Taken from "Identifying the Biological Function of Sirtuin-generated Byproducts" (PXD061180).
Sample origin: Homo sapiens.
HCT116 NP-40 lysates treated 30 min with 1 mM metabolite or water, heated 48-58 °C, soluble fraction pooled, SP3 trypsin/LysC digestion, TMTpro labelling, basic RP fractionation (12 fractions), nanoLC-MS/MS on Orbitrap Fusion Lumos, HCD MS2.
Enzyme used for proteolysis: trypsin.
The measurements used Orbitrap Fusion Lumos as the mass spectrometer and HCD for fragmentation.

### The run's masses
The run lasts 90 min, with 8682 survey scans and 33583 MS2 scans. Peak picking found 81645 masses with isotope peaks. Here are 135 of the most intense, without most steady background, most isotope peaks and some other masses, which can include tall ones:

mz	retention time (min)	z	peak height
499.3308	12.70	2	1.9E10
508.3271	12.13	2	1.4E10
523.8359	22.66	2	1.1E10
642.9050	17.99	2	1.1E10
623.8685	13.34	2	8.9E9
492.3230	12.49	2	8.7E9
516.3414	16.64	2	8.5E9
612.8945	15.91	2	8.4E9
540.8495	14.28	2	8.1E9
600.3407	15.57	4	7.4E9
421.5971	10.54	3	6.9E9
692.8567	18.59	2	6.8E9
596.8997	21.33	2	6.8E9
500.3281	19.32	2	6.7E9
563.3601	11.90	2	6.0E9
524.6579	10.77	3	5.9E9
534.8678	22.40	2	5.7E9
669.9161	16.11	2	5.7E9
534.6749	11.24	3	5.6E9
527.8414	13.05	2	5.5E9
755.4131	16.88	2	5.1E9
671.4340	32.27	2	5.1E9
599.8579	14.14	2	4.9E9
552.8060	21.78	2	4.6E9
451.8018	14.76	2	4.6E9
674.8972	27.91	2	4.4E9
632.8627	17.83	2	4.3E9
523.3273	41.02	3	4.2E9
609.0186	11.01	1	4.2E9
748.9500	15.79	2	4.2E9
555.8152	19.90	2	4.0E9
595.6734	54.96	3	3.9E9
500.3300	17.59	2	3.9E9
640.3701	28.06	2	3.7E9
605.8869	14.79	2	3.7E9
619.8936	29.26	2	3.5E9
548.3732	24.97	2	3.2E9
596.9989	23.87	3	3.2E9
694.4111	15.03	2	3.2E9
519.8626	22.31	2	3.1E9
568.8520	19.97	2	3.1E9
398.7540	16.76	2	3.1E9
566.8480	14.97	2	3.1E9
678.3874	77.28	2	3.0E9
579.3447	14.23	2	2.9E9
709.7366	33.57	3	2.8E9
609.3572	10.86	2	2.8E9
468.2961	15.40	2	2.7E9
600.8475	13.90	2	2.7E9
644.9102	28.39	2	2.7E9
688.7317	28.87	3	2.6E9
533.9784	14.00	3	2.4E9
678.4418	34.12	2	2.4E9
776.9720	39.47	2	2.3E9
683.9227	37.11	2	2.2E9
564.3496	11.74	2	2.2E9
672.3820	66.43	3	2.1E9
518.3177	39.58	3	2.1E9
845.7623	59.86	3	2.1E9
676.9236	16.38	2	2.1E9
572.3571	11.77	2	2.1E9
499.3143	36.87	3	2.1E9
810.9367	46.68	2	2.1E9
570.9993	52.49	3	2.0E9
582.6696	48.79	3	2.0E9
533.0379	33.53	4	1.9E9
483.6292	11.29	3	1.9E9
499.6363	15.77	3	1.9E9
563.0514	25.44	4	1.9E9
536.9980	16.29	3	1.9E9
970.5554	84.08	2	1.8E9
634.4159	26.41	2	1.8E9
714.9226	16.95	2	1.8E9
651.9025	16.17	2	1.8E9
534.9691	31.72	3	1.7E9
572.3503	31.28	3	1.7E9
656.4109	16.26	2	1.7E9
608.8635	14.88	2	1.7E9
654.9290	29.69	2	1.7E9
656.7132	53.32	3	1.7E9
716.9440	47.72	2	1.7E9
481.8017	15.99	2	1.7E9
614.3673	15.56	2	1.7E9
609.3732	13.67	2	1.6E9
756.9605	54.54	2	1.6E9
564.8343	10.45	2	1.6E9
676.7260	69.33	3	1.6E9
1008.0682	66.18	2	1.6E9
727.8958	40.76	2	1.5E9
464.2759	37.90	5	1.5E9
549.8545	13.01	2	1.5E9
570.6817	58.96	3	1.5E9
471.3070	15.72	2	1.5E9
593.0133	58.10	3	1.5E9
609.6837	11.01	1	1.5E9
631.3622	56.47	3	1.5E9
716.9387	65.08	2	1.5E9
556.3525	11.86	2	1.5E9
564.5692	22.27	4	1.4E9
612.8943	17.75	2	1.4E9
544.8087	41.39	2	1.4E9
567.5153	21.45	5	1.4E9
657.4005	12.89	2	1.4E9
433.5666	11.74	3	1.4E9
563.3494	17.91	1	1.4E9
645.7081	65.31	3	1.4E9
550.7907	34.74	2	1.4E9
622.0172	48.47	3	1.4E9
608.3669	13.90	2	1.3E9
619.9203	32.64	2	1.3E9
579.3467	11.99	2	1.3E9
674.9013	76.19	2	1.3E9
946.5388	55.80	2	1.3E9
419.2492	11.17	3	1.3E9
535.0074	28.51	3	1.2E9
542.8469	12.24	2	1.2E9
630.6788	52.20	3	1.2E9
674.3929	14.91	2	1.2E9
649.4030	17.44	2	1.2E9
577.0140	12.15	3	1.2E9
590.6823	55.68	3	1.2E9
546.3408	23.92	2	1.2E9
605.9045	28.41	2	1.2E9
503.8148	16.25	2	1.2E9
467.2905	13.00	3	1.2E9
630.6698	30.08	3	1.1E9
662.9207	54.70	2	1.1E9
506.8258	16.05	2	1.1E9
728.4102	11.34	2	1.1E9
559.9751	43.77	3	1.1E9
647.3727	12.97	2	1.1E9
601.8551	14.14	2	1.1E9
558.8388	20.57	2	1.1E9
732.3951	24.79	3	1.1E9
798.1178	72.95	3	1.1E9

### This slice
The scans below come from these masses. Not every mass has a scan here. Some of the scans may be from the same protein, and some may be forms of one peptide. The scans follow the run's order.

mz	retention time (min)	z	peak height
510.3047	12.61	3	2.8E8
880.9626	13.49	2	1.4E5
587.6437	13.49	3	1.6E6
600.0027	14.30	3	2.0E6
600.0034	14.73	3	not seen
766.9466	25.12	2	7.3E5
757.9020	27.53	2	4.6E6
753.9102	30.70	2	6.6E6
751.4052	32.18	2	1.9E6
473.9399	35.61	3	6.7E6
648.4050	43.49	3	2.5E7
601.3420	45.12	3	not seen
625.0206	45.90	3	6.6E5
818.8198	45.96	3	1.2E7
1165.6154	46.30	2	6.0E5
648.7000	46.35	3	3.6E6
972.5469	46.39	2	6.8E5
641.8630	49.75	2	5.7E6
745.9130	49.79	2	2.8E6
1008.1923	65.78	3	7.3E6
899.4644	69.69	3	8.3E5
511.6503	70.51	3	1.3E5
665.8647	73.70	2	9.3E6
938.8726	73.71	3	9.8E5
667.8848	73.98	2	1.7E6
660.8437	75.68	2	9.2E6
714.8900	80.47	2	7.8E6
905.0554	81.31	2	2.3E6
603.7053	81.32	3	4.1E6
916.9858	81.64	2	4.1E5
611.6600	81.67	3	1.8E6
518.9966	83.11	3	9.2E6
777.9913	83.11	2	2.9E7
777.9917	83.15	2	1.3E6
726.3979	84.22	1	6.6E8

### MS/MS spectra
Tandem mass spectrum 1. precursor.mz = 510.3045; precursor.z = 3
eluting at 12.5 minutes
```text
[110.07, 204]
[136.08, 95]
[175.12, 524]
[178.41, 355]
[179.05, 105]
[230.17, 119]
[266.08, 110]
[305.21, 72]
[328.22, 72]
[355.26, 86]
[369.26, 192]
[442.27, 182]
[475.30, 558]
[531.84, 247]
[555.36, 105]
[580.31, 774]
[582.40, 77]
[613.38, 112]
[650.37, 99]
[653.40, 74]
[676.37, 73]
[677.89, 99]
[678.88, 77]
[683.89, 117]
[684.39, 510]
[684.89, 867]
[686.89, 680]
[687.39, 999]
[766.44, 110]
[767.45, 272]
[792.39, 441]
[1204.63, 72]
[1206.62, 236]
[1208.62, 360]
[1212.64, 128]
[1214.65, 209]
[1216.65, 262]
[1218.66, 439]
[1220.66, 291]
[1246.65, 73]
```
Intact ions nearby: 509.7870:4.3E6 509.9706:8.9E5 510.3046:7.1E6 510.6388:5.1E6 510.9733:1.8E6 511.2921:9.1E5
Matches:
- [TMTpro]-K[TMTpro]PDIYER [0.98]
Source protein: DNA replication licensing factor MCM4 (MCM4, P33991)
Marked peaks: 175.12 y1 +R; 580.31 y4 +IYE; 792.39 y6 +PD; 369.26 b1++ +[TMTpro]-K[TMTpro]; 475.30 b3++ +PD; 531.84 b4++ +I; 613.38 b5++ +Y; 677.89 b6++ +E; 136.08 immonium Y; 305.21 intact tag

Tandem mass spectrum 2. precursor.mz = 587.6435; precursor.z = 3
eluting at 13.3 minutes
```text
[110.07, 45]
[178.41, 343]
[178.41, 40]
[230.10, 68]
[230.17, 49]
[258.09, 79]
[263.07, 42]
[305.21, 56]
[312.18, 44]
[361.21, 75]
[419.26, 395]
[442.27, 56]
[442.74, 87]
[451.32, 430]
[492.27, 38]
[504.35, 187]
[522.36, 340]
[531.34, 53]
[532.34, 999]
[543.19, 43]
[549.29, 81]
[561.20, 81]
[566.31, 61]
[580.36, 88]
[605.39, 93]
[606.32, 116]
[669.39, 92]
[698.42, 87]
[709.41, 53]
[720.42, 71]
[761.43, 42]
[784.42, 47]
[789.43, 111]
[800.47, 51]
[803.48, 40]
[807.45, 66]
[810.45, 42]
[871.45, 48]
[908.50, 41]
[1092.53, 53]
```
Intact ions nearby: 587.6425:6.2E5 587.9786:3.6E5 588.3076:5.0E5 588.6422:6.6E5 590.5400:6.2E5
Matches:
- [TMTpro]-NIPC[Carbamidomethyl]TSDM[Oxidation]AK[TMTpro] [0.99]
Source protein: Protein transport protein Sec24C (SEC24C, P53992)
Marked peaks: 451.32 y1 +K[TMTpro]; 522.36 y2 +A; 669.39 y3 +M[Oxidation]; 784.42 y4 +D; 871.45 y5 +S; 419.26 b1 +[TMTpro]-N; 532.34 b2 +I; 789.43 b4 +PC[Carbamidomethyl]; 1092.53 b7 +TSD; 605.39 y3-CH4SO; 720.42 y4-CH4SO; 807.45 y5-CH4SO; 908.50 y6-CH4SO; 504.35 a2; 761.43 a4; 230.10 internal PC[Carbamidomethyl]-CO; 258.09 internal PC[Carbamidomethyl]; 263.07 internal DM[Oxidation]; 561.20 internal PC[Carbamidomethyl]TSD; 305.21 intact tag

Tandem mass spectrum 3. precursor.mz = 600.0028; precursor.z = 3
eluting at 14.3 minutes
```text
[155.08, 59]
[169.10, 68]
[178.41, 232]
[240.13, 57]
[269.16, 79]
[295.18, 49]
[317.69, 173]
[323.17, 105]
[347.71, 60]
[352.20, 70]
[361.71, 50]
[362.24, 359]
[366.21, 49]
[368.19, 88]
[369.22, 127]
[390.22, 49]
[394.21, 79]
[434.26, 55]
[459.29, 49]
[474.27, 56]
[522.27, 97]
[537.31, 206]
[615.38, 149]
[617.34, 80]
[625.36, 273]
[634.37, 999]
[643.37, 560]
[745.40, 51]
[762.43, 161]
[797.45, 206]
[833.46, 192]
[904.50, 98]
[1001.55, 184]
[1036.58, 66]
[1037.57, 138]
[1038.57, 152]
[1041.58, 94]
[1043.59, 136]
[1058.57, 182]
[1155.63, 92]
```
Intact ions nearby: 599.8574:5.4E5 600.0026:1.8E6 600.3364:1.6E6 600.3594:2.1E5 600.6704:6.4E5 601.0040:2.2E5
Matches:
- [TMTpro]-GPPSPGPAAQPPAPPR [0.99]
Source protein: Selenoprotein N (SELENON, Q9NZV5)
Marked peaks: 369.22 y3 +PPR; 537.31 y5 +PA; 269.16 y5++; 634.37 y6 +P; 317.69 y6++; 762.43 y7 +Q; 833.46 y8 +A; 904.50 y9 +A; 1001.55 y10 +P; 1058.57 y11 +G; 1155.63 y12 +P; 362.24 b1 +[TMTpro]-G; 459.29 b2 +P; 643.37 b4 +PS; 797.45 b6 +PG; 1036.58 b9 +PAA; 352.20 y3-NH3; 617.34 y6-NH3; 745.40 y7-NH3; 625.36 b4-H2O; 615.38 a4; 155.08 internal PG; 169.10 internal PA; 240.13 internal PAA; 323.17 internal QPP; 368.19 internal PAAQ; 394.21 internal AQPP; 522.27 internal PGPAAQ

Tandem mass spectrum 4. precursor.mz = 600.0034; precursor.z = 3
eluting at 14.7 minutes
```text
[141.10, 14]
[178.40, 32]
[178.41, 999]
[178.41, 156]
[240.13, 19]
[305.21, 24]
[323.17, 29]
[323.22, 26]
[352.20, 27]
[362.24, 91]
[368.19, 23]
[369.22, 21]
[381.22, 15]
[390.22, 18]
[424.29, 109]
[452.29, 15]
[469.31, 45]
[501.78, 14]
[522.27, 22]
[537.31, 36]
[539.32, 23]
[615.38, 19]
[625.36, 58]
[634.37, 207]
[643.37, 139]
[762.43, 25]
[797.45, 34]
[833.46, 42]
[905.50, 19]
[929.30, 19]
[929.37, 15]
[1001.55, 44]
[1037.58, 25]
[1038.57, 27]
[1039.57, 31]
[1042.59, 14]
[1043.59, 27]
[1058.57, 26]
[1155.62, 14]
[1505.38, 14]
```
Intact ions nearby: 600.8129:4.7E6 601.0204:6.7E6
The same precursor as scan 3 and at about the same time. Recurring here: scan 3's y3, y5, y6, y7, y8, y10, y11 and y12.
Matches:
- [TMTpro]-GPPSPGPAAQPPAPPR [0.99]
Source protein: Selenoprotein N (SELENON, Q9NZV5)
Marked peaks: 369.22 y3 +PPR; 537.31 y5 +PA; 634.37 y6 +P; 762.43 y7 +Q; 833.46 y8 +A; 1001.55 y10 +PA; 1058.57 y11 +G; 1155.62 y12 +P; 362.24 b1 +[TMTpro]-G; 643.37 b4 +PPS; 797.45 b6 +PG; 352.20 y3-NH3; 625.36 b4-H2O; 615.38 a4; 240.13 internal PAA; 323.17 internal QPP; 368.19 internal PAAQ; 522.27 internal PGPAAQ; 305.21 intact tag

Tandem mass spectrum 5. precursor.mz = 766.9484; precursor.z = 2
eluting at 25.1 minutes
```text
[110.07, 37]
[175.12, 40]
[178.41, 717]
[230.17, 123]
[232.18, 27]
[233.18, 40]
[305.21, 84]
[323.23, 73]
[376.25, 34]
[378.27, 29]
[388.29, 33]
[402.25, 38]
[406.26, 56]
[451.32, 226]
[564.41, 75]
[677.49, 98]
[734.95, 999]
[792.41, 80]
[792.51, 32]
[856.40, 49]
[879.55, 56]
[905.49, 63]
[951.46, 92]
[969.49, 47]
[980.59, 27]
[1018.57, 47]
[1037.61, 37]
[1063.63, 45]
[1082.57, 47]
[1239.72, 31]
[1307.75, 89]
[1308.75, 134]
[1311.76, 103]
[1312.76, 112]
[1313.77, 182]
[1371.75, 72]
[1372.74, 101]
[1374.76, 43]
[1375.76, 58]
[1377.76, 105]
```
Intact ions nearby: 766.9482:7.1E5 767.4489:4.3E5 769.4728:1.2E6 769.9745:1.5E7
Matches:
- [TMTpro]-TM[Oxidation]TSDILK[TMTpro] [0.99]
Source protein: Mitotic spindle assembly checkpoint protein MAD2B (MAD2L2, Q9UI95)
Marked peaks: 451.32 y1 +K[TMTpro]; 564.41 y2 +L; 677.49 y3 +I; 792.51 y4 +D; 879.55 y5 +S; 980.59 y6 +T; 406.26 b1 +[TMTpro]-T; 856.40 b5; 969.49 b6 +I; 1082.57 b7 +L; 1063.63 y7-CH4SO; 792.41 b5-CH4SO; 905.49 b6-CH4SO; 1018.57 b7-CH4SO; 378.27 a1; 734.95 prec-CH4SO++; 305.21 intact tag

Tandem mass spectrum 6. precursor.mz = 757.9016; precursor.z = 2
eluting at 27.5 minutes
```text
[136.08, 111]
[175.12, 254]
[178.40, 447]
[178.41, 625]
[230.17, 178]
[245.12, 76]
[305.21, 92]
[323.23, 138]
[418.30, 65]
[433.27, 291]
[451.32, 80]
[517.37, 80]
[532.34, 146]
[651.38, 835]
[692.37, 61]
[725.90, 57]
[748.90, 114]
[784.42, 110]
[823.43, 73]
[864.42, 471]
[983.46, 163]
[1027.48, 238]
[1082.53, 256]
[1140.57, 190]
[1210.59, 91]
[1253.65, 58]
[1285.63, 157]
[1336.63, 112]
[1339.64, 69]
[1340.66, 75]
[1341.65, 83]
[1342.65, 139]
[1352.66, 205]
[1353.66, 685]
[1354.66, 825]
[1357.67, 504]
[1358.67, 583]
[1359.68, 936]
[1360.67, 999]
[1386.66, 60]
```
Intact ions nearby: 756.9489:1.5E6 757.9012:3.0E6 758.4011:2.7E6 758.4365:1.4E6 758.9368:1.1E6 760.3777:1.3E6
Matches:
- [TMTpro]-QVC[Carbamidomethyl]GDYLLSR [0.99]
Source protein: Influenza virus NS1A-binding protein (IVNS1ABP, Q9Y6Y0)
Marked peaks: 175.12 y1 +R; 651.38 y5; 823.43 y7 +GD; 983.46 y8 +C[Carbamidomethyl]; 1082.53 y9 +V; 433.27 b1 +[TMTpro]-Q; 532.34 b2 +V; 692.37 b3 +C[Carbamidomethyl]; 864.42 b5 +GD; 1027.48 b6 +Y; 1140.57 b7 +L; 1253.65 b8 +L; 245.12 y2-NH3; 748.90 prec-H2O++; 136.08 immonium Y; 305.21 intact tag

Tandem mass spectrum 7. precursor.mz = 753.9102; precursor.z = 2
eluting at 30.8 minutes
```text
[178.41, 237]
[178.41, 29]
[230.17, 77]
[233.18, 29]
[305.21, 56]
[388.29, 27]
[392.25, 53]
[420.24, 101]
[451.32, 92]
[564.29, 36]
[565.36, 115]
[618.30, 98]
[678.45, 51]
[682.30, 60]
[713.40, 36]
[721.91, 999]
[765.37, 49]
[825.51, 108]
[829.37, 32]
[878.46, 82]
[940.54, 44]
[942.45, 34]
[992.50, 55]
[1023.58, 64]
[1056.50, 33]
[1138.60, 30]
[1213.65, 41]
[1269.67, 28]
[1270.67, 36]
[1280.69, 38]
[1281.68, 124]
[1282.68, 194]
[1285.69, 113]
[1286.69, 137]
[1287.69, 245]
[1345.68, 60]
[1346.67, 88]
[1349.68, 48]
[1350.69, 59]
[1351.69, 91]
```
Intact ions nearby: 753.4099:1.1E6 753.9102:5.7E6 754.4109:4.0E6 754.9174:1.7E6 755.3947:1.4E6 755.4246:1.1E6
Matches:
- [TMTpro]-DM[Oxidation]DFLNK[TMTpro] [0.99]
Source protein: Phosphatidylinositol 5-phosphate 4-kinase type-2 gamma (PIP4K2C, Q8TBX8)
Marked peaks: 451.32 y1 +K[TMTpro]; 565.36 y2 +N; 678.45 y3 +L; 825.51 y4 +F; 940.54 y5 +D; 420.24 b1 +[TMTpro]-D; 682.30 b3 +M[Oxidation]D; 829.37 b4 +F; 942.45 b5 +L; 1056.50 b6 +N; 1023.58 y6-CH4SO; 618.30 b3-CH4SO; 765.37 b4-CH4SO; 878.46 b5-CH4SO; 992.50 b6-CH4SO; 392.25 a1; 721.91 prec-CH4SO++; 305.21 intact tag

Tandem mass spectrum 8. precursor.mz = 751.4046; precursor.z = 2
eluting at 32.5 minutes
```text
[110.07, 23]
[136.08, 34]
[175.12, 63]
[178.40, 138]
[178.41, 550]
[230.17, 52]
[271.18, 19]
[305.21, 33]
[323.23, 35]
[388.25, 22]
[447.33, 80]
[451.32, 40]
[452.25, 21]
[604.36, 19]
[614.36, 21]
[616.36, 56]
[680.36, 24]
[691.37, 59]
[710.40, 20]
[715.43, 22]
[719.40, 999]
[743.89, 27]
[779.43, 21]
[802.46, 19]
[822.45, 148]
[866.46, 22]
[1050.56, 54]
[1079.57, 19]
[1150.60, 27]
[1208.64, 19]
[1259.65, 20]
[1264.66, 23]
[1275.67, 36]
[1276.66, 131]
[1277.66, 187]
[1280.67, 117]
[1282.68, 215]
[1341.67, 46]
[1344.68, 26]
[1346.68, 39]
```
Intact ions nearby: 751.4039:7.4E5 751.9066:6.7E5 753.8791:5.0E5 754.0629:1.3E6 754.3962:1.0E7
Matches:
- [TMTpro]-M[Oxidation]IDVSYNAIR [0.80]
Source protein: Protein transport protein Sec24C (SEC24C, P53992), if the peptide is right
Marked peaks: 175.12 y1 +R; 822.45 y7; 1050.56 y9 +ID; 452.25 b1 +[TMTpro]-M[Oxidation]; 680.36 b3 +ID; 779.43 b4 +V; 866.46 b5 +S; 271.18 y2-NH3; 616.36 b3-CH4SO; 715.43 b4-CH4SO; 802.46 b5-CH4SO; 1079.57 b7-CH4SO; 1150.60 b8-CH4SO; 719.40 prec-CH4SO++; 136.08 immonium Y; 305.21 intact tag

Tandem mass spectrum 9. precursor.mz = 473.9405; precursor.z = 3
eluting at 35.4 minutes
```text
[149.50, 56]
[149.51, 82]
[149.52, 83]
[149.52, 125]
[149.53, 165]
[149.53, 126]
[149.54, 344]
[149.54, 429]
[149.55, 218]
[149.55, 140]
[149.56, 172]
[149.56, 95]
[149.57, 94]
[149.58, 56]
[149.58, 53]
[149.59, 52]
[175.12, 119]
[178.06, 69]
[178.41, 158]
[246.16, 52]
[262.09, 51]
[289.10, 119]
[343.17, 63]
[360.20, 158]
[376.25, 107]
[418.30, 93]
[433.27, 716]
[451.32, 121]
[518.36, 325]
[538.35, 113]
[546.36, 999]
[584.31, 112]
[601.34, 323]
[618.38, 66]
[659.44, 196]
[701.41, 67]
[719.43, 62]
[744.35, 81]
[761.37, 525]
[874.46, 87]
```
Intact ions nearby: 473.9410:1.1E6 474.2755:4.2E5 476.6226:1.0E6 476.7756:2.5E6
Matches:
- [TMTpro]-AGIIC[Carbamidomethyl]QLNAR [0.99]
Source protein: DNA replication licensing factor MCM4 (MCM4, P33991)
Marked peaks: 175.12 y1 +R; 246.16 y2 +A; 360.20 y3 +N; 601.34 y5 +QL; 761.37 y6 +C[Carbamidomethyl]; 874.46 y7 +I; 376.25 b1 +[TMTpro]-A; 433.27 b2 +G; 546.36 b3 +I; 659.44 b4 +I; 343.17 y3-NH3; 584.31 y5-NH3; 744.35 y6-NH3; 518.36 a3; 289.10 internal C[Carbamidomethyl]Q

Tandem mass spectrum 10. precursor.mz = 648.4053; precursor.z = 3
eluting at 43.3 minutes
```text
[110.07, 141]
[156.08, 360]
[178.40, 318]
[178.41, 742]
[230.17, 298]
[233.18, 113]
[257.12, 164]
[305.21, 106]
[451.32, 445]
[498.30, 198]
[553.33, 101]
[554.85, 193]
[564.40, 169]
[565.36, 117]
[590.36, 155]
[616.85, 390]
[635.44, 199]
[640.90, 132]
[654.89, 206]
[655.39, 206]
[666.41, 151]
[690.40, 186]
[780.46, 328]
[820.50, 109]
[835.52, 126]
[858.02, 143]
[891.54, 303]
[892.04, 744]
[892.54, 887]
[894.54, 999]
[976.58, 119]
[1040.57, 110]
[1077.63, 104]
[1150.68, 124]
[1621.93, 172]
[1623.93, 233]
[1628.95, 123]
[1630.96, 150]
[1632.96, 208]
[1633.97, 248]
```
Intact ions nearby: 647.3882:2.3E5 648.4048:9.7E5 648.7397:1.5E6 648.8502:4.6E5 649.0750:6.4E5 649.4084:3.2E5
Matches:
- [TMTpro]-K[TMTpro]EELAEALK[TMTpro] [0.99]
Source protein: DNA replication licensing factor MCM4 (MCM4, P33991)
Marked peaks: 451.32 y1 +K[TMTpro]; 564.40 y2 +L; 635.44 y3 +A; 835.52 y5 +AE; 498.30 b3++ +[TMTpro]-K[TMTpro]EE; 554.85 b4++ +L; 590.36 b5++ +A; 654.89 b6++ +E; 690.40 b7++ +A; 305.21 intact tag; 655.39 b6++ isotope

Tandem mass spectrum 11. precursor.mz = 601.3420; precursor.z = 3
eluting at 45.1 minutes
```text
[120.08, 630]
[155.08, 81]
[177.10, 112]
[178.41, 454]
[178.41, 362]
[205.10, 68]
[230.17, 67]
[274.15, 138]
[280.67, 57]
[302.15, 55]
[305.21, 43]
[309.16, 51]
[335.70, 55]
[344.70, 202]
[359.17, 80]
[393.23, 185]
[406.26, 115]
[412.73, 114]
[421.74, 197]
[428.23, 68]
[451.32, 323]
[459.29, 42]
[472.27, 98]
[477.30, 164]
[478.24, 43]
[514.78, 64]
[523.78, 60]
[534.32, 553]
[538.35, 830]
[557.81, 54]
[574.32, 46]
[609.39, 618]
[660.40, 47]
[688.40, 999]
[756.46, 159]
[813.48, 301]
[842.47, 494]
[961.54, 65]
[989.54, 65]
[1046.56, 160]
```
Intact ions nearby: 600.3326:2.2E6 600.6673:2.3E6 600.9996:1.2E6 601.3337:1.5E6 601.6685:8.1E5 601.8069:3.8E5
Matches:
- [TMTpro]-TAGPGPGFGFASK[TMTpro] [0.99]
Source protein: Phosphatidylinositol 5-phosphate 4-kinase type-2 gamma (PIP4K2C, Q8TBX8)
Marked peaks: 451.32 y1 +K[TMTpro]; 538.35 y2 +S; 609.39 y3 +A; 756.46 y4 +F; 813.48 y5 +G; 557.81 y8++ +PGF; 406.26 b1 +[TMTpro]-T; 477.30 b2 +A; 534.32 b3 +G; 688.40 b5 +PG; 842.47 b7 +PG; 989.54 b8 +F; 1046.56 b9 +G; 459.29 b2-H2O; 660.40 a5; 961.54 a8; 155.08 internal GP; 177.10 internal GF-CO; 205.10 internal GF; 302.15 internal PGF; 309.16 internal GPGP; 359.17 internal GPGF; 120.08 immonium F; 305.21 intact tag

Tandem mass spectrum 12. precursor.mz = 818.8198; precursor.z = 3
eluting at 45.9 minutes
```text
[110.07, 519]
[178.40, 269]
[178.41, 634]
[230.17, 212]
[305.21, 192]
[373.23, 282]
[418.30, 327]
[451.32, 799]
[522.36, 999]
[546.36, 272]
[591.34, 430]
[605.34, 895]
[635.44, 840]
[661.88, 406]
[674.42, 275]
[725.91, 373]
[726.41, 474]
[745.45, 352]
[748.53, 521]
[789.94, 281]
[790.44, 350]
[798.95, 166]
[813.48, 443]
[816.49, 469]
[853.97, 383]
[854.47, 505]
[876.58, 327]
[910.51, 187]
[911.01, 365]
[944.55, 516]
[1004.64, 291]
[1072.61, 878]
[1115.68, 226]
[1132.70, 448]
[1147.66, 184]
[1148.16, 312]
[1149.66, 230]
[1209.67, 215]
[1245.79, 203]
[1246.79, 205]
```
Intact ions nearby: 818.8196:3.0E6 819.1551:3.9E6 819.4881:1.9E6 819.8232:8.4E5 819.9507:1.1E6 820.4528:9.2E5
Matches:
- [TMTpro]-LQQAAQQHIQQQLLAK[TMTpro] [0.99]
Source protein: G patch domain-containing protein 8 (GPATCH8, Q9UKJ3)
Marked peaks: 451.32 y1 +K[TMTpro]; 522.36 y2 +A; 635.44 y3 +L; 748.53 y4 +L; 876.58 y5 +Q; 1004.64 y6 +Q; 1132.70 y7 +Q; 1245.79 y8 +I; 418.30 b1 +[TMTpro]-L; 546.36 b2 +Q; 674.42 b3 +Q; 745.45 b4 +A; 816.49 b5 +A; 944.55 b6 +Q; 1072.61 b7 +Q; 1209.67 b8 +H; 605.34 b8++; 661.88 b9++ +I; 725.91 b10++ +Q; 789.94 b11++ +Q; 853.97 b12++ +Q; 910.51 b13++ +L; 1115.68 y7-NH3; 110.07 immonium H; 305.21 intact tag; 726.41 b10++ isotope; 790.44 b11++ isotope; 854.47 b12++ isotope; 911.01 b13++ isotope; 1246.79 y8 isotope

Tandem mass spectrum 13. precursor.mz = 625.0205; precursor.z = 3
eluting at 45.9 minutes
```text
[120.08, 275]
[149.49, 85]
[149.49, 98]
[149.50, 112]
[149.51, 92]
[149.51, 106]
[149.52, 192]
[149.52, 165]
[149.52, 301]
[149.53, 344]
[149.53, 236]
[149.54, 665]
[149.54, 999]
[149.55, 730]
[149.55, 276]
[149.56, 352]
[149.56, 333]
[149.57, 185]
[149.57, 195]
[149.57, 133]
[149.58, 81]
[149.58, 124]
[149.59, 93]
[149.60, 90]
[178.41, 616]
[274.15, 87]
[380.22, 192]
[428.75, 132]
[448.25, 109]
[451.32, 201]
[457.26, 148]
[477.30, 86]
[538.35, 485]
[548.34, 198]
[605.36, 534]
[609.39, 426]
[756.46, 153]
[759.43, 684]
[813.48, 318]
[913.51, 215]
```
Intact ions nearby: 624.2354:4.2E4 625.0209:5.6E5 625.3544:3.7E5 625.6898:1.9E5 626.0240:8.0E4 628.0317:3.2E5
Relative to scan 11, the neutral mass is about 71.04 Da heavier. Shared peaks include scan 11's y1, y2, y3, y4 and y5. Moved by the same mass: that scan's b1 to 477.30 (b2 here), b2 to 548.34 (b3 here), b3 to 605.36 (b4 here), b5 to 759.43 (b6 here), b7 to 913.51 (b8 here).
Matches:
- [TMTpro]-ATAGPGPGFGFASK[TMTpro] [0.99]
Source protein: Phosphatidylinositol 5-phosphate 4-kinase type-2 gamma (PIP4K2C, Q8TBX8)
Marked peaks: 451.32 y1 +K[TMTpro]; 538.35 y2 +S; 609.39 y3 +A; 756.46 y4 +F; 813.48 y5 +G; 477.30 b2 +[TMTpro]-AT; 548.34 b3 +A; 605.36 b4 +G; 759.43 b6 +PG; 913.51 b8 +PG; 120.08 immonium F

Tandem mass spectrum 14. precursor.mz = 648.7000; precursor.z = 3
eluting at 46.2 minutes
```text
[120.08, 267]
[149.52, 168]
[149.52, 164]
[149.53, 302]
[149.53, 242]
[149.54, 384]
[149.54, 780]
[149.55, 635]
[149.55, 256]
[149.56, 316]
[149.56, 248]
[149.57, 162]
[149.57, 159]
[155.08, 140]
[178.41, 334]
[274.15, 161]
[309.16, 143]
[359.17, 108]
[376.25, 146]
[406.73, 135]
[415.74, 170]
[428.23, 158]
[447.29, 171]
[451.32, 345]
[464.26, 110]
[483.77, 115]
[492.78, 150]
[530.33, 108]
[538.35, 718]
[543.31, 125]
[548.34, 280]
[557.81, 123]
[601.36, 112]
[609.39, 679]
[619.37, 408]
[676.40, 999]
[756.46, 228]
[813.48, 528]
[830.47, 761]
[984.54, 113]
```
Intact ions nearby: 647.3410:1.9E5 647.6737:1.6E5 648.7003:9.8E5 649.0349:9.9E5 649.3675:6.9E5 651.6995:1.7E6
Relative to scan 13, the neutral mass is about 71.04 Da heavier. The peaks in common include scan 13's y1, y2, y3, y4 and y5. Shifted by that mass: that scan's b2 to 548.34 (b3 here), b3 to 619.37 (b4 here), b4 to 676.40 (b5 here), b6 to 830.47 (b7 here), b8 to 984.54 (b9 here).
Matches:
- [TMTpro]-AATAGPGPGFGFASK[TMTpro] [0.99]
Source protein: Phosphatidylinositol 5-phosphate 4-kinase type-2 gamma (PIP4K2C, Q8TBX8)
Marked peaks: 451.32 y1 +K[TMTpro]; 538.35 y2 +S; 609.39 y3 +A; 756.46 y4 +F; 813.48 y5 +G; 557.81 y8++ +PGF; 376.25 b1 +[TMTpro]-A; 447.29 b2 +A; 548.34 b3 +T; 619.37 b4 +A; 676.40 b5 +G; 830.47 b7 +PG; 984.54 b9 +PG; 530.33 b3-H2O; 601.36 b4-H2O; 155.08 internal GP; 309.16 internal GPGP; 359.17 internal GPGF; 120.08 immonium F

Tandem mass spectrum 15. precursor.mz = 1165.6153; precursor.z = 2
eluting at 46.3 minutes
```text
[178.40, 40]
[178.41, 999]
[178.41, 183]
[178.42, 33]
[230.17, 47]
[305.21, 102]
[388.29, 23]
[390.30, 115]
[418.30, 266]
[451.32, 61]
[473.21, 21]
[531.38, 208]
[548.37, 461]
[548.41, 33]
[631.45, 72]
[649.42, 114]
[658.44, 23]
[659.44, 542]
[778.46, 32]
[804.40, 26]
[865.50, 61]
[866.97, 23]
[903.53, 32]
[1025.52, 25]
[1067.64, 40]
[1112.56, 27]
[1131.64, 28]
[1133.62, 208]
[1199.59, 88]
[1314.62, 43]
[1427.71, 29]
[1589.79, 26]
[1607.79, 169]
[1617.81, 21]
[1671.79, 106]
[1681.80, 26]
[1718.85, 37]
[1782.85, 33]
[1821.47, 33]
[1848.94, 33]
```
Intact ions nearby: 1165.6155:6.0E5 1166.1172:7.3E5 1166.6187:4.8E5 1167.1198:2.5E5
Matches:
- [TMTpro]-ILQPM[Oxidation]LDSSC[Carbamidomethyl]SETPK[TMTpro] [0.99]
Source protein: Homeobox protein PKNOX1 (PKNOX1, P55347)
Marked peaks: 451.32 y1 +K[TMTpro]; 548.37 y2 +P; 649.42 y3 +T; 778.46 y4 +E; 865.50 y5 +S; 1025.52 y6 +C[Carbamidomethyl]; 1112.56 y7 +S; 1199.59 y8 +S; 1314.62 y9 +D; 1427.71 y10 +L; 1671.79 y12 +PM[Oxidation]; 418.30 b1 +[TMTpro]-I; 531.38 b2 +L; 659.44 b3 +Q; 903.53 b5 +PM[Oxidation]; 1131.64 b7 +LD; 1681.80 b12; 1782.85 b13 +T; 1607.79 y12-CH4SO; 1848.94 y14-CH4SO; 1067.64 b7-CH4SO; 1617.81 b12-CH4SO; 390.30 a1; 631.45 a3; 1133.62 prec-CH4SO++; 473.21 internal PM[Oxidation]LD; 305.21 intact tag

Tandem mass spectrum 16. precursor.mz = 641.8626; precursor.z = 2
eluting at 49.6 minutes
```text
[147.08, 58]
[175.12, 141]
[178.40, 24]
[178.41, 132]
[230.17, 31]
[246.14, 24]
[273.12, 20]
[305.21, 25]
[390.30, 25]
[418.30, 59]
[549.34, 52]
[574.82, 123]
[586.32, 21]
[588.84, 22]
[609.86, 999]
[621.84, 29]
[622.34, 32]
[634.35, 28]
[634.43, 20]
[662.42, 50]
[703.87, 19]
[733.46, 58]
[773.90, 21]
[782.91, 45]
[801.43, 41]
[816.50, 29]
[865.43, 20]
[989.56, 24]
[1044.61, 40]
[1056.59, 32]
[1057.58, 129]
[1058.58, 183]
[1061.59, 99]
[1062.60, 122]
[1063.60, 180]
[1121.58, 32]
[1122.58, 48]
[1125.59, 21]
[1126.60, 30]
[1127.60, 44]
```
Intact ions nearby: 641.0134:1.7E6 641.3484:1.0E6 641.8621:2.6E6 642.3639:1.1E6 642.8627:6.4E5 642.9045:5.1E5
Matches:
- [TMTpro]-IMIAM[Oxidation]LDR [0.90]
Source protein: Grancalcin (GCA, P28676)
Marked peaks: 175.12 y1 +R; 865.43 y7; 418.30 b1 +[TMTpro]-I; 549.34 b2 +M; 662.42 b3 +I; 733.46 b4 +A; 273.12 y2-NH3; 801.43 y7-CH4SO; 816.50 b5-CH4SO; 1044.61 b7-CH4SO; 390.30 a1; 634.43 a3; 609.86 prec-CH4SO++; 305.21 intact tag

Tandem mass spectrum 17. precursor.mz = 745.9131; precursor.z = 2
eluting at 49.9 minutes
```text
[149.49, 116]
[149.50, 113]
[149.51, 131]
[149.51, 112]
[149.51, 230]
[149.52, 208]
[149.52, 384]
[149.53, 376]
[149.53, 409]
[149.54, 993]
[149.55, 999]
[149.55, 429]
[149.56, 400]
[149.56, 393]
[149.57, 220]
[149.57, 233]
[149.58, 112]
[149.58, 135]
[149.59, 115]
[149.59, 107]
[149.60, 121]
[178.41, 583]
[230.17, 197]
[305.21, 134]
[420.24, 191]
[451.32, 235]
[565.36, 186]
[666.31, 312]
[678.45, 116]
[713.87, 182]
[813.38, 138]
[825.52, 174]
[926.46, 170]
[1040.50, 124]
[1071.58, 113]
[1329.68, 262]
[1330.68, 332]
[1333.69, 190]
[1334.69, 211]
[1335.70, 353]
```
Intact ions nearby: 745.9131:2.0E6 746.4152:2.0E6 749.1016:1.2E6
Relative to scan 7, this peptide measures about 15.99 Da lighter. Shared peaks include scan 7's b1, y1, y2, y3 and y4. Shifted by that mass: that scan's b3 to 666.31, b4 to 813.38, b5 to 926.46, b6 to 1040.50.
Matches:
- [TMTpro]-DMDFLNK[TMTpro] [0.99]
Source protein: Phosphatidylinositol 5-phosphate 4-kinase type-2 gamma (PIP4K2C, Q8TBX8)
Marked peaks: 451.32 y1 +K[TMTpro]; 565.36 y2 +N; 678.45 y3 +L; 825.52 y4 +F; 1071.58 y6 +MD; 420.24 b1 +[TMTpro]-D; 666.31 b3 +MD; 813.38 b4 +F; 926.46 b5 +L; 1040.50 b6 +N; 305.21 intact tag

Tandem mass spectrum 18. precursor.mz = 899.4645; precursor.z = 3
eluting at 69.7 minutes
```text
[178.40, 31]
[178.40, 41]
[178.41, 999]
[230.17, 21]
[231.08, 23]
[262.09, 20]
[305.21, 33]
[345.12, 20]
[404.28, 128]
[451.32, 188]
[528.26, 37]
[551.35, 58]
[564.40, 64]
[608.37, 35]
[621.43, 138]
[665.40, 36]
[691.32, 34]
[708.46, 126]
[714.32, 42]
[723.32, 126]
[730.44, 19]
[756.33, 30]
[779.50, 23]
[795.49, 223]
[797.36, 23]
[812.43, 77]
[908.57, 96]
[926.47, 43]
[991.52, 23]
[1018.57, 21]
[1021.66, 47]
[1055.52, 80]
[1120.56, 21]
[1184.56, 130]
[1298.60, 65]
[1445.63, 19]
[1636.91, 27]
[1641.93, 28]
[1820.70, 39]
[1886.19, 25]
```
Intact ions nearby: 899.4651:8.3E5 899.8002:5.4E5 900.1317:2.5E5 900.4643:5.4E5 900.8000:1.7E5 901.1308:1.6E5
Matches:
- [TMTpro]-VFGGM[Oxidation]NEENM[Oxidation]TELLSSGLK[TMTpro] [0.99]
Source protein: Muskelin (MKLN1, Q9UL63)
Marked peaks: 451.32 y1 +K[TMTpro]; 564.40 y2 +L; 621.43 y3 +G; 708.46 y4 +S; 795.49 y5 +S; 908.57 y6 +L; 1021.66 y7 +L; 404.28 b1 +[TMTpro]-V; 551.35 b2 +F; 608.37 b3 +G; 665.40 b4 +G; 812.43 b5 +M[Oxidation]; 926.47 b6 +N; 1055.52 b7 +E; 1184.56 b8 +E; 1298.60 b9 +N; 1445.63 b10 +M[Oxidation]; 991.52 b7-CH4SO; 1120.56 b8-CH4SO; 262.09 internal M[Oxidation]N; 305.21 intact tag

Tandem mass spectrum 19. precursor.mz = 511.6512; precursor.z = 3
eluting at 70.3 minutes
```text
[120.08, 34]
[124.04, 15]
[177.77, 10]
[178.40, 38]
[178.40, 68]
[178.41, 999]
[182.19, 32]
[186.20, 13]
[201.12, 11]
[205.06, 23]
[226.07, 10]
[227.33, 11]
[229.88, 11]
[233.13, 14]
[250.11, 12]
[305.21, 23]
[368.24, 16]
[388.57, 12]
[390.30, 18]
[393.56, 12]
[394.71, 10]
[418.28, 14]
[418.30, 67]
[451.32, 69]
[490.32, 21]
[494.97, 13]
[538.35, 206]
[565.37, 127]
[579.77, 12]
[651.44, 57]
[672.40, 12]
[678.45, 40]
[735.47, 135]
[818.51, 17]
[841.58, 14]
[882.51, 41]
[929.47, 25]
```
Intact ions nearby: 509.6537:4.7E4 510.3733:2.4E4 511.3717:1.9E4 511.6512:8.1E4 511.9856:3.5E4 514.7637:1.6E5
Matches:
- [TMTpro]-LFIGM[Oxidation]ISK[TMTpro] [0.99]
Source protein: CUGBP Elav-like family member 1 (CELF1, Q92879)
Marked peaks: 451.32 y1 +K[TMTpro]; 538.35 y2 +S; 651.44 y3 +I; 418.30 b1 +[TMTpro]-L; 565.37 b2 +F; 678.45 b3 +I; 735.47 b4 +G; 882.51 b5 +M[Oxidation]; 818.51 b5-CH4SO; 390.30 a1; 490.32 prec-CH4SO+++; 120.08 immonium F; 305.21 intact tag

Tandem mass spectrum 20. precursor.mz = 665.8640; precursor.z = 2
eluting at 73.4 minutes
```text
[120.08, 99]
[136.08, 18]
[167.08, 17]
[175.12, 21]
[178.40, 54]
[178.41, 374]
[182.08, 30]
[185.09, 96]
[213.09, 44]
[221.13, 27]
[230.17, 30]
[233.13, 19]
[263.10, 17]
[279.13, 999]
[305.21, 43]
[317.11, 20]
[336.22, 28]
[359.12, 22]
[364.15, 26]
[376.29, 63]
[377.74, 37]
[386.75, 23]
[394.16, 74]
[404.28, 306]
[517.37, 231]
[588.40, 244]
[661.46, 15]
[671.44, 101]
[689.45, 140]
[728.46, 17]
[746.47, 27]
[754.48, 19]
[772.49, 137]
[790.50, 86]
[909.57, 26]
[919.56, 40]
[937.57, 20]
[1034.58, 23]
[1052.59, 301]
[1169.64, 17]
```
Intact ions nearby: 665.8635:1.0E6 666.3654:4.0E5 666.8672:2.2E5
Matches:
- [TMTpro]-VLATTFDPY [0.99]
Source protein: Heat shock 70 kDa protein 4L (HSPA4L, O95757)
Marked peaks: 182.08 y1 +Y; 279.13 y2 +P; 394.16 y3 +D; 404.28 b1 +[TMTpro]-V; 517.37 b2 +L; 588.40 b3 +A; 689.45 b4 +T; 790.50 b5 +T; 937.57 b6 +F; 1052.59 b7 +D; 671.44 b4-H2O; 772.49 b5-H2O; 919.56 b6-H2O; 1034.58 b7-H2O; 376.29 a1; 661.46 a4; 909.57 a6; 185.09 internal DP-CO; 213.09 internal DP; 263.10 internal FD; 364.15 internal TFD; 120.08 immonium F; 136.08 immonium Y; 305.21 intact tag

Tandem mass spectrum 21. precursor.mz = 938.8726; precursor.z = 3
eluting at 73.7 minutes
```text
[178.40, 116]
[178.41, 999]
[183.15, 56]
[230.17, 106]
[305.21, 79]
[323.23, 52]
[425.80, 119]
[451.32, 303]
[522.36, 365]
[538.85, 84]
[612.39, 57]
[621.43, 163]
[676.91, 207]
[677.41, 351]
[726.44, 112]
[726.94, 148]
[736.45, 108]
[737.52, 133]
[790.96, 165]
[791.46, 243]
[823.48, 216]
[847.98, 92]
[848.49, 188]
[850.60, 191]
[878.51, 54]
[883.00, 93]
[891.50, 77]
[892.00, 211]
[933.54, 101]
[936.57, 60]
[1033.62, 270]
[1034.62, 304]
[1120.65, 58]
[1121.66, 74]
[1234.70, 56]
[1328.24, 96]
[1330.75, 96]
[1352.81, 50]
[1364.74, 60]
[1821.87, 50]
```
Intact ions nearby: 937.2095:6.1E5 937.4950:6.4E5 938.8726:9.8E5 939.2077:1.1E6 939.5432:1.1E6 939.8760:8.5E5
Matches:
- [TMTpro]-K[TMTpro]IPEFEVENSPLSDVAK[TMTpro] [0.99]
Source protein: HAUS augmin-like complex subunit 6 (HAUS6, Q7Z4H7)
Marked peaks: 451.32 y1 +K[TMTpro]; 522.36 y2 +A; 621.43 y3 +V; 736.45 y4 +D; 823.48 y5 +S; 936.57 y6 +L; 1033.62 y7 +P; 1120.65 y8 +S; 1234.70 y9 +N; 737.52 b1 +[TMTpro]-K[TMTpro]; 850.60 b2 +I; 425.80 b2++; 538.85 b4++ +PE; 612.39 b5++ +F; 1352.81 b6 +E; 676.91 b6++; 726.44 b7++ +V; 790.96 b8++ +E; 847.98 b9++ +N; 891.50 b10++ +S; 305.21 intact tag; 726.94 b7++ isotope; 791.46 b8++ isotope; 1034.62 y7 isotope; 1121.66 y8 isotope

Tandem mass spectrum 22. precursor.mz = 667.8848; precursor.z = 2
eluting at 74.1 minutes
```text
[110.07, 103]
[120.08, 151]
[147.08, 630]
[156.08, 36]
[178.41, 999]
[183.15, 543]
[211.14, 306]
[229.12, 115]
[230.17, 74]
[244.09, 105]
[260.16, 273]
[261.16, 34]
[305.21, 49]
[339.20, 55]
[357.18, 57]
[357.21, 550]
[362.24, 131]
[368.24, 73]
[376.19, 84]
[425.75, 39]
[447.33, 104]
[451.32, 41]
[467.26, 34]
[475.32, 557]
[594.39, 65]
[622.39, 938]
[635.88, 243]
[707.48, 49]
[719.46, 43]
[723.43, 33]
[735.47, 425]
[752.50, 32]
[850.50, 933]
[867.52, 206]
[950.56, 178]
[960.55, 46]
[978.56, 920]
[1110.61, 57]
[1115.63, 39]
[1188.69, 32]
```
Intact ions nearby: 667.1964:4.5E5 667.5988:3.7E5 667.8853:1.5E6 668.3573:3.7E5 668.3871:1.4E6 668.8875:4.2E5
Matches:
- [TMTpro]-GIFLDQPLQ [0.99]
Source protein: Triacylglycerol hydrolase DDHD2 (DDHD2, O94830)
Marked peaks: 147.08 y1 +Q; 260.16 y2 +L; 357.21 y3 +P; 362.24 b1 +[TMTpro]-G; 475.32 b2 +I; 622.39 b3 +F; 735.47 b4 +L; 850.50 b5 +D; 978.56 b6 +Q; 1188.69 b8 +PL; 339.20 y3-H2O; 467.26 y4-H2O; 960.55 b6-H2O; 447.33 a2; 594.39 a3; 707.48 a4; 950.56 a6; 183.15 internal PL-CO; 211.14 internal PL; 229.12 internal LD; 244.09 internal DQ; 261.16 internal IF; 357.18 internal LDQ; 376.19 internal FLD; 120.08 immonium F; 305.21 intact tag

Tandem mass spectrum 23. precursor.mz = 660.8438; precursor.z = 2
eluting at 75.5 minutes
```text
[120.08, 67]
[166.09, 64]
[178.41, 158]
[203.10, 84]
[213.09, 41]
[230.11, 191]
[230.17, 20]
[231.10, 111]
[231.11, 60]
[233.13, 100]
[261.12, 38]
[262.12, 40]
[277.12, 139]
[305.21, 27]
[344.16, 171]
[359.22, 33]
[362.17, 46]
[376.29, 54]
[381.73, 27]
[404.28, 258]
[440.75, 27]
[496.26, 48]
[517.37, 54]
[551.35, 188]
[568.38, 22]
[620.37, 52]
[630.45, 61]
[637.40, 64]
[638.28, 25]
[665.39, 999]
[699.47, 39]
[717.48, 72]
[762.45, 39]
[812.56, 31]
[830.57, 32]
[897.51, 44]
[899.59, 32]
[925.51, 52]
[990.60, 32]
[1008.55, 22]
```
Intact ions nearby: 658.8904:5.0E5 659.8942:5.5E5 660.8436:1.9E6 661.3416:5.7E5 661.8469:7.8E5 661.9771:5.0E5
Matches:
- [TMTpro]-VFNPYTEF [0.99]
Source protein: EF-hand domain-containing protein D1 (EFHD1, Q9BUP0) (or a close relative)
Marked peaks: 166.09 y1 +F; 404.28 b1 +[TMTpro]-V; 551.35 b2 +F; 665.39 b3 +N; 762.45 b4 +P; 925.51 b5 +Y; 277.12 y2-H2O; 638.28 y5-H2O; 1008.55 b6-H2O; 376.29 a1; 637.40 a3; 897.51 a5; 203.10 internal TE-CO; 213.09 internal TE-H2O; 231.10 internal TE; 233.13 internal PY-CO; 261.12 internal PY; 262.12 internal FN; 344.16 internal PYT-H2O; 362.17 internal PYT; 120.08 immonium F; 305.21 intact tag

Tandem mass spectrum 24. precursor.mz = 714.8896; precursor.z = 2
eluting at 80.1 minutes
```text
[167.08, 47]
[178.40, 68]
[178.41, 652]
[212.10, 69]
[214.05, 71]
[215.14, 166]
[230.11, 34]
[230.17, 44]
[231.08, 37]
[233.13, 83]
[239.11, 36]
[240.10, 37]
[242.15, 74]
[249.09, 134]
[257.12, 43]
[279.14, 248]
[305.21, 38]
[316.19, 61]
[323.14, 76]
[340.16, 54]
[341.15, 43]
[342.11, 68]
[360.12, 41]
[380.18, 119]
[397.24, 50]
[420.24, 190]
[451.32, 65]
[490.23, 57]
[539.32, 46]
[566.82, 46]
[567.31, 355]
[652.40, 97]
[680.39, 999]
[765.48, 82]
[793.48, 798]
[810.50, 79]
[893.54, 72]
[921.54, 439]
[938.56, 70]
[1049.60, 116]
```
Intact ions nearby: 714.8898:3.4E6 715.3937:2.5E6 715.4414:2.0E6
Matches:
- [TMTpro]-DFLLQQTM[Oxidation]L [0.99]
Source protein: Lactoylglutathione lyase (GLO1, Q04760)
Marked peaks: 279.14 y2 +M[Oxidation]L; 380.18 y3 +T; 420.24 b1 +[TMTpro]-D; 567.31 b2 +F; 680.39 b3 +L; 793.48 b4 +L; 921.54 b5 +Q; 1049.60 b6 +Q; 215.14 y2-CH4SO; 316.19 y3-CH4SO; 490.23 y4-H2O; 539.32 a2; 652.40 a3; 765.48 a4; 893.54 a5; 212.10 internal QT-H2O; 230.11 internal QT; 231.08 internal TM[Oxidation]-H2O; 242.15 internal LQ; 249.09 internal TM[Oxidation]; 257.12 internal QQ; 305.21 intact tag

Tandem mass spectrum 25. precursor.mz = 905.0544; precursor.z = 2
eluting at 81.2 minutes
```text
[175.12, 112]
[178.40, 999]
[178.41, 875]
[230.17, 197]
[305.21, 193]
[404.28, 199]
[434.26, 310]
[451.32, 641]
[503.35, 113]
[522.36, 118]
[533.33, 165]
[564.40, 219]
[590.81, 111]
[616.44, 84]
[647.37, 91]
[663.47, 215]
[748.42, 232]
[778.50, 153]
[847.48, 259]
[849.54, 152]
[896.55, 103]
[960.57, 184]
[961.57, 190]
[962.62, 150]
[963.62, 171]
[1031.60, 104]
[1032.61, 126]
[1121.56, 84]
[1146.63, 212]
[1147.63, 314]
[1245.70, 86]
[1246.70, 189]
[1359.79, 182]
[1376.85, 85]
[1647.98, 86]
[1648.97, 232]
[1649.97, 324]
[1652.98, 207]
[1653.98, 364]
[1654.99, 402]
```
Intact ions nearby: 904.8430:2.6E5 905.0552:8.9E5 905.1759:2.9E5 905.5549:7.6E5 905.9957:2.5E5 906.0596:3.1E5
Matches:
- [TMTpro]-EVNTVLADVIK[TMTpro] [0.99]
Source protein: VPS35 endosomal protein-sorting factor-like (VPS35L, Q7Z3J2)
Marked peaks: 451.32 y1 +K[TMTpro]; 564.40 y2 +I; 663.47 y3 +V; 778.50 y4 +D; 849.54 y5 +A; 962.62 y6 +L; 434.26 b1 +[TMTpro]-E; 533.33 b2 +V; 647.37 b3 +N; 748.42 b4 +T; 847.48 b5 +V; 960.57 b6 +L; 1031.60 b7 +A; 1146.63 b8 +D; 1245.70 b9 +V; 305.21 intact tag; 961.57 b6 isotope; 963.62 y6 isotope; 1032.61 b7 isotope

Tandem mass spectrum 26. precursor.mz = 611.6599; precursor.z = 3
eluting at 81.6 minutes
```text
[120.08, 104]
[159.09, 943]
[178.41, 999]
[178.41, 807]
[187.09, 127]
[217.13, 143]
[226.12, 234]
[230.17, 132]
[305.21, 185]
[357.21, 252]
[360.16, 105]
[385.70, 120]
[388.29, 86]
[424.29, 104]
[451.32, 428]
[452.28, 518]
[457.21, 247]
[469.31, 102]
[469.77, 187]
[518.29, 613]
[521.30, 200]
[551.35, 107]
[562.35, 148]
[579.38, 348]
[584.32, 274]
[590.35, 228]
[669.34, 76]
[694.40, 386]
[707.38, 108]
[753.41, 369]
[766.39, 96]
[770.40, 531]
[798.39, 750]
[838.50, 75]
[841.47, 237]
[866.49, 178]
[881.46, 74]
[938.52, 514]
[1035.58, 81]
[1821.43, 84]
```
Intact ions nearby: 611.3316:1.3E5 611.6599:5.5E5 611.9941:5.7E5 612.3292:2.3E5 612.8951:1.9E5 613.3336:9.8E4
Matches:
- [TMTpro]-FC[Carbamidomethyl]WPPFDQK[TMTpro] [0.99]
Source protein: HAUS augmin-like complex subunit 6 (HAUS6, Q7Z4H7)
Marked peaks: 451.32 y1 +K[TMTpro]; 579.38 y2 +Q; 694.40 y3 +D; 841.47 y4 +F; 938.52 y5 +P; 469.77 y5++; 1035.58 y6 +P; 518.29 y6++; 452.28 b1 +[TMTpro]-F; 798.39 b3 +C[Carbamidomethyl]W; 562.35 y2-NH3; 424.29 a1; 584.32 a2; 770.40 a3; 360.16 internal PFD; 457.21 internal PPFD; 120.08 immonium F; 159.09 immonium W; 305.21 intact tag

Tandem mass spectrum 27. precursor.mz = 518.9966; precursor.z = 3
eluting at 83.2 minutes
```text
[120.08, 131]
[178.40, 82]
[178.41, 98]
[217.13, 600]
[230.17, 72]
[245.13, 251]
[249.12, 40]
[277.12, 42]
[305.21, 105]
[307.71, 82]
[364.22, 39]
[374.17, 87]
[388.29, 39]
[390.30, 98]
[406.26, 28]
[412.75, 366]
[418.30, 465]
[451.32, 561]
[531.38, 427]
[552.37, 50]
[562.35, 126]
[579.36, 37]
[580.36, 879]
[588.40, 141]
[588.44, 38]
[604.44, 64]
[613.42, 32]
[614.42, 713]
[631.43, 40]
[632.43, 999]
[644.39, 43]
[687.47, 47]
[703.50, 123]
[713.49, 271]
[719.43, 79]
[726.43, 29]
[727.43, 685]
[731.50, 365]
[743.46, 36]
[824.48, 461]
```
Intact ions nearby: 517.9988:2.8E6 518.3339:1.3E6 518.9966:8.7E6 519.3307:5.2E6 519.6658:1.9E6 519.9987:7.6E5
Matches:
- [TMTpro]-LLTVPFEK[TMTpro] [0.99]
Source protein: 6-phosphogluconolactonase (PGLS, O95336)
Marked peaks: 451.32 y1 +K[TMTpro]; 580.36 y2 +E; 727.43 y3 +F; 364.22 y3++; 824.48 y4 +P; 412.75 y4++; 418.30 b1 +[TMTpro]-L; 531.38 b2 +L; 632.43 b3 +T; 731.50 b4 +V; 562.35 y2-H2O; 614.42 b3-H2O; 713.49 b4-H2O; 390.30 a1; 604.44 a3; 703.50 a4; 217.13 internal PF-CO; 245.13 internal PF; 249.12 internal FE-CO; 277.12 internal FE; 374.17 internal PFE; 120.08 immonium F; 305.21 intact tag

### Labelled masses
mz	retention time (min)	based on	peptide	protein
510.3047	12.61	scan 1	[TMTpro]-K[TMTpro]PDIYER	MCM4
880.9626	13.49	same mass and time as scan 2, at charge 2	[TMTpro]-NIPC[Carbamidomethyl]TSDM[Oxidation]AK[TMTpro]	SEC24C
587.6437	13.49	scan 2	[TMTpro]-NIPC[Carbamidomethyl]TSDM[Oxidation]AK[TMTpro]	SEC24C
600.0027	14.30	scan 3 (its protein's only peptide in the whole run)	[TMTpro]-GPPSPGPAAQPPAPPR	SELENON (rests on one peptide)
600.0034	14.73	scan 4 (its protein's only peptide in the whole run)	[TMTpro]-GPPSPGPAAQPPAPPR	SELENON (rests on one peptide)
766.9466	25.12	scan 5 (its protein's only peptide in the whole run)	[TMTpro]-TM[Oxidation]TSDILK[TMTpro]	MAD2L2 (rests on one peptide)
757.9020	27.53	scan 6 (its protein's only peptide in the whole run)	[TMTpro]-QVC[Carbamidomethyl]GDYLLSR	IVNS1ABP (rests on one peptide)
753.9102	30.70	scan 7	[TMTpro]-DM[Oxidation]DFLNK[TMTpro]	PIP4K2C
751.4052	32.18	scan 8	[TMTpro]-M[Oxidation]IDVSYNAIR (uncertain)	SEC24C, if the peptide is right
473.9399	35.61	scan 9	[TMTpro]-AGIIC[Carbamidomethyl]QLNAR	MCM4
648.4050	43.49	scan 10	[TMTpro]-K[TMTpro]EELAEALK[TMTpro]	MCM4
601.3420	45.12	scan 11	[TMTpro]-TAGPGPGFGFASK[TMTpro]	PIP4K2C
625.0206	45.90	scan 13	[TMTpro]-ATAGPGPGFGFASK[TMTpro]	PIP4K2C
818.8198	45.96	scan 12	[TMTpro]-LQQAAQQHIQQQLLAK[TMTpro]	GPATCH8
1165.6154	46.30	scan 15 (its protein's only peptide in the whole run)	[TMTpro]-ILQPM[Oxidation]LDSSC[Carbamidomethyl]SETPK[TMTpro]	PKNOX1 (rests on one peptide)
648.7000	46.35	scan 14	[TMTpro]-AATAGPGPGFGFASK[TMTpro]	PIP4K2C
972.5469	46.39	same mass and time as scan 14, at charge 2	[TMTpro]-AATAGPGPGFGFASK[TMTpro]	PIP4K2C
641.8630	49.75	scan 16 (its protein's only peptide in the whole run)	[TMTpro]-IMIAM[Oxidation]LDR	GCA (rests on one peptide)
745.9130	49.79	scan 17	[TMTpro]-DMDFLNK[TMTpro]	PIP4K2C
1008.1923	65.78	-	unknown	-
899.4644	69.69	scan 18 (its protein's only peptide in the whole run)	[TMTpro]-VFGGM[Oxidation]NEENM[Oxidation]TELLSSGLK[TMTpro]	MKLN1 (rests on one peptide)
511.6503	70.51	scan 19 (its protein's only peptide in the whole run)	[TMTpro]-LFIGM[Oxidation]ISK[TMTpro]	CELF1 (rests on one peptide)
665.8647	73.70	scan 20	[TMTpro]-VLATTFDPY	HSPA4L
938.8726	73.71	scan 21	[TMTpro]-K[TMTpro]IPEFEVENSPLSDVAK[TMTpro]	HAUS6
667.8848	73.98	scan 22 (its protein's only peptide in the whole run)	[TMTpro]-GIFLDQPLQ	DDHD2 (rests on one peptide)
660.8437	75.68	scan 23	[TMTpro]-VFNPYTEF	EFHD1 (or a close relative)
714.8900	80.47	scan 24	[TMTpro]-DFLLQQTM[Oxidation]L	GLO1
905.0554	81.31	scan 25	[TMTpro]-EVNTVLADVIK[TMTpro]	VPS35L
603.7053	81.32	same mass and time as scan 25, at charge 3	[TMTpro]-EVNTVLADVIK[TMTpro]	VPS35L
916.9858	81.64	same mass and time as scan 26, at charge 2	[TMTpro]-FC[Carbamidomethyl]WPPFDQK[TMTpro]	HAUS6
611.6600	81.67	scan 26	[TMTpro]-FC[Carbamidomethyl]WPPFDQK[TMTpro]	HAUS6
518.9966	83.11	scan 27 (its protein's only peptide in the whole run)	[TMTpro]-LLTVPFEK[TMTpro]	PGLS (rests on one peptide)
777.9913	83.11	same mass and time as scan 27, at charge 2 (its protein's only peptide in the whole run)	[TMTpro]-LLTVPFEK[TMTpro]	PGLS (rests on one peptide)
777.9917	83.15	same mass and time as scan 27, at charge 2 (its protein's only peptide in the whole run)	[TMTpro]-LLTVPFEK[TMTpro]	PGLS (rests on one peptide)
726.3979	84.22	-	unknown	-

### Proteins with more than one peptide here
- Scans 1, 9 and 10: 3 peptides of DNA replication licensing factor MCM4 (MCM4, P33991). These scans cover residues 455-461, 601-610 and 798-806 of its 863 residues.
- Scans 7, 11, 13, 14 and 17: 4 peptides of Phosphatidylinositol 5-phosphate 4-kinase type-2 gamma (PIP4K2C, Q8TBX8). These scans cover residues 13-27 and 242-248 of its 421 residues.
- Scans 21 and 26: 2 peptides of HAUS augmin-like complex subunit 6 (HAUS6, Q7Z4H7). These scans cover residues 76-84 and 498-514 of its 955 residues.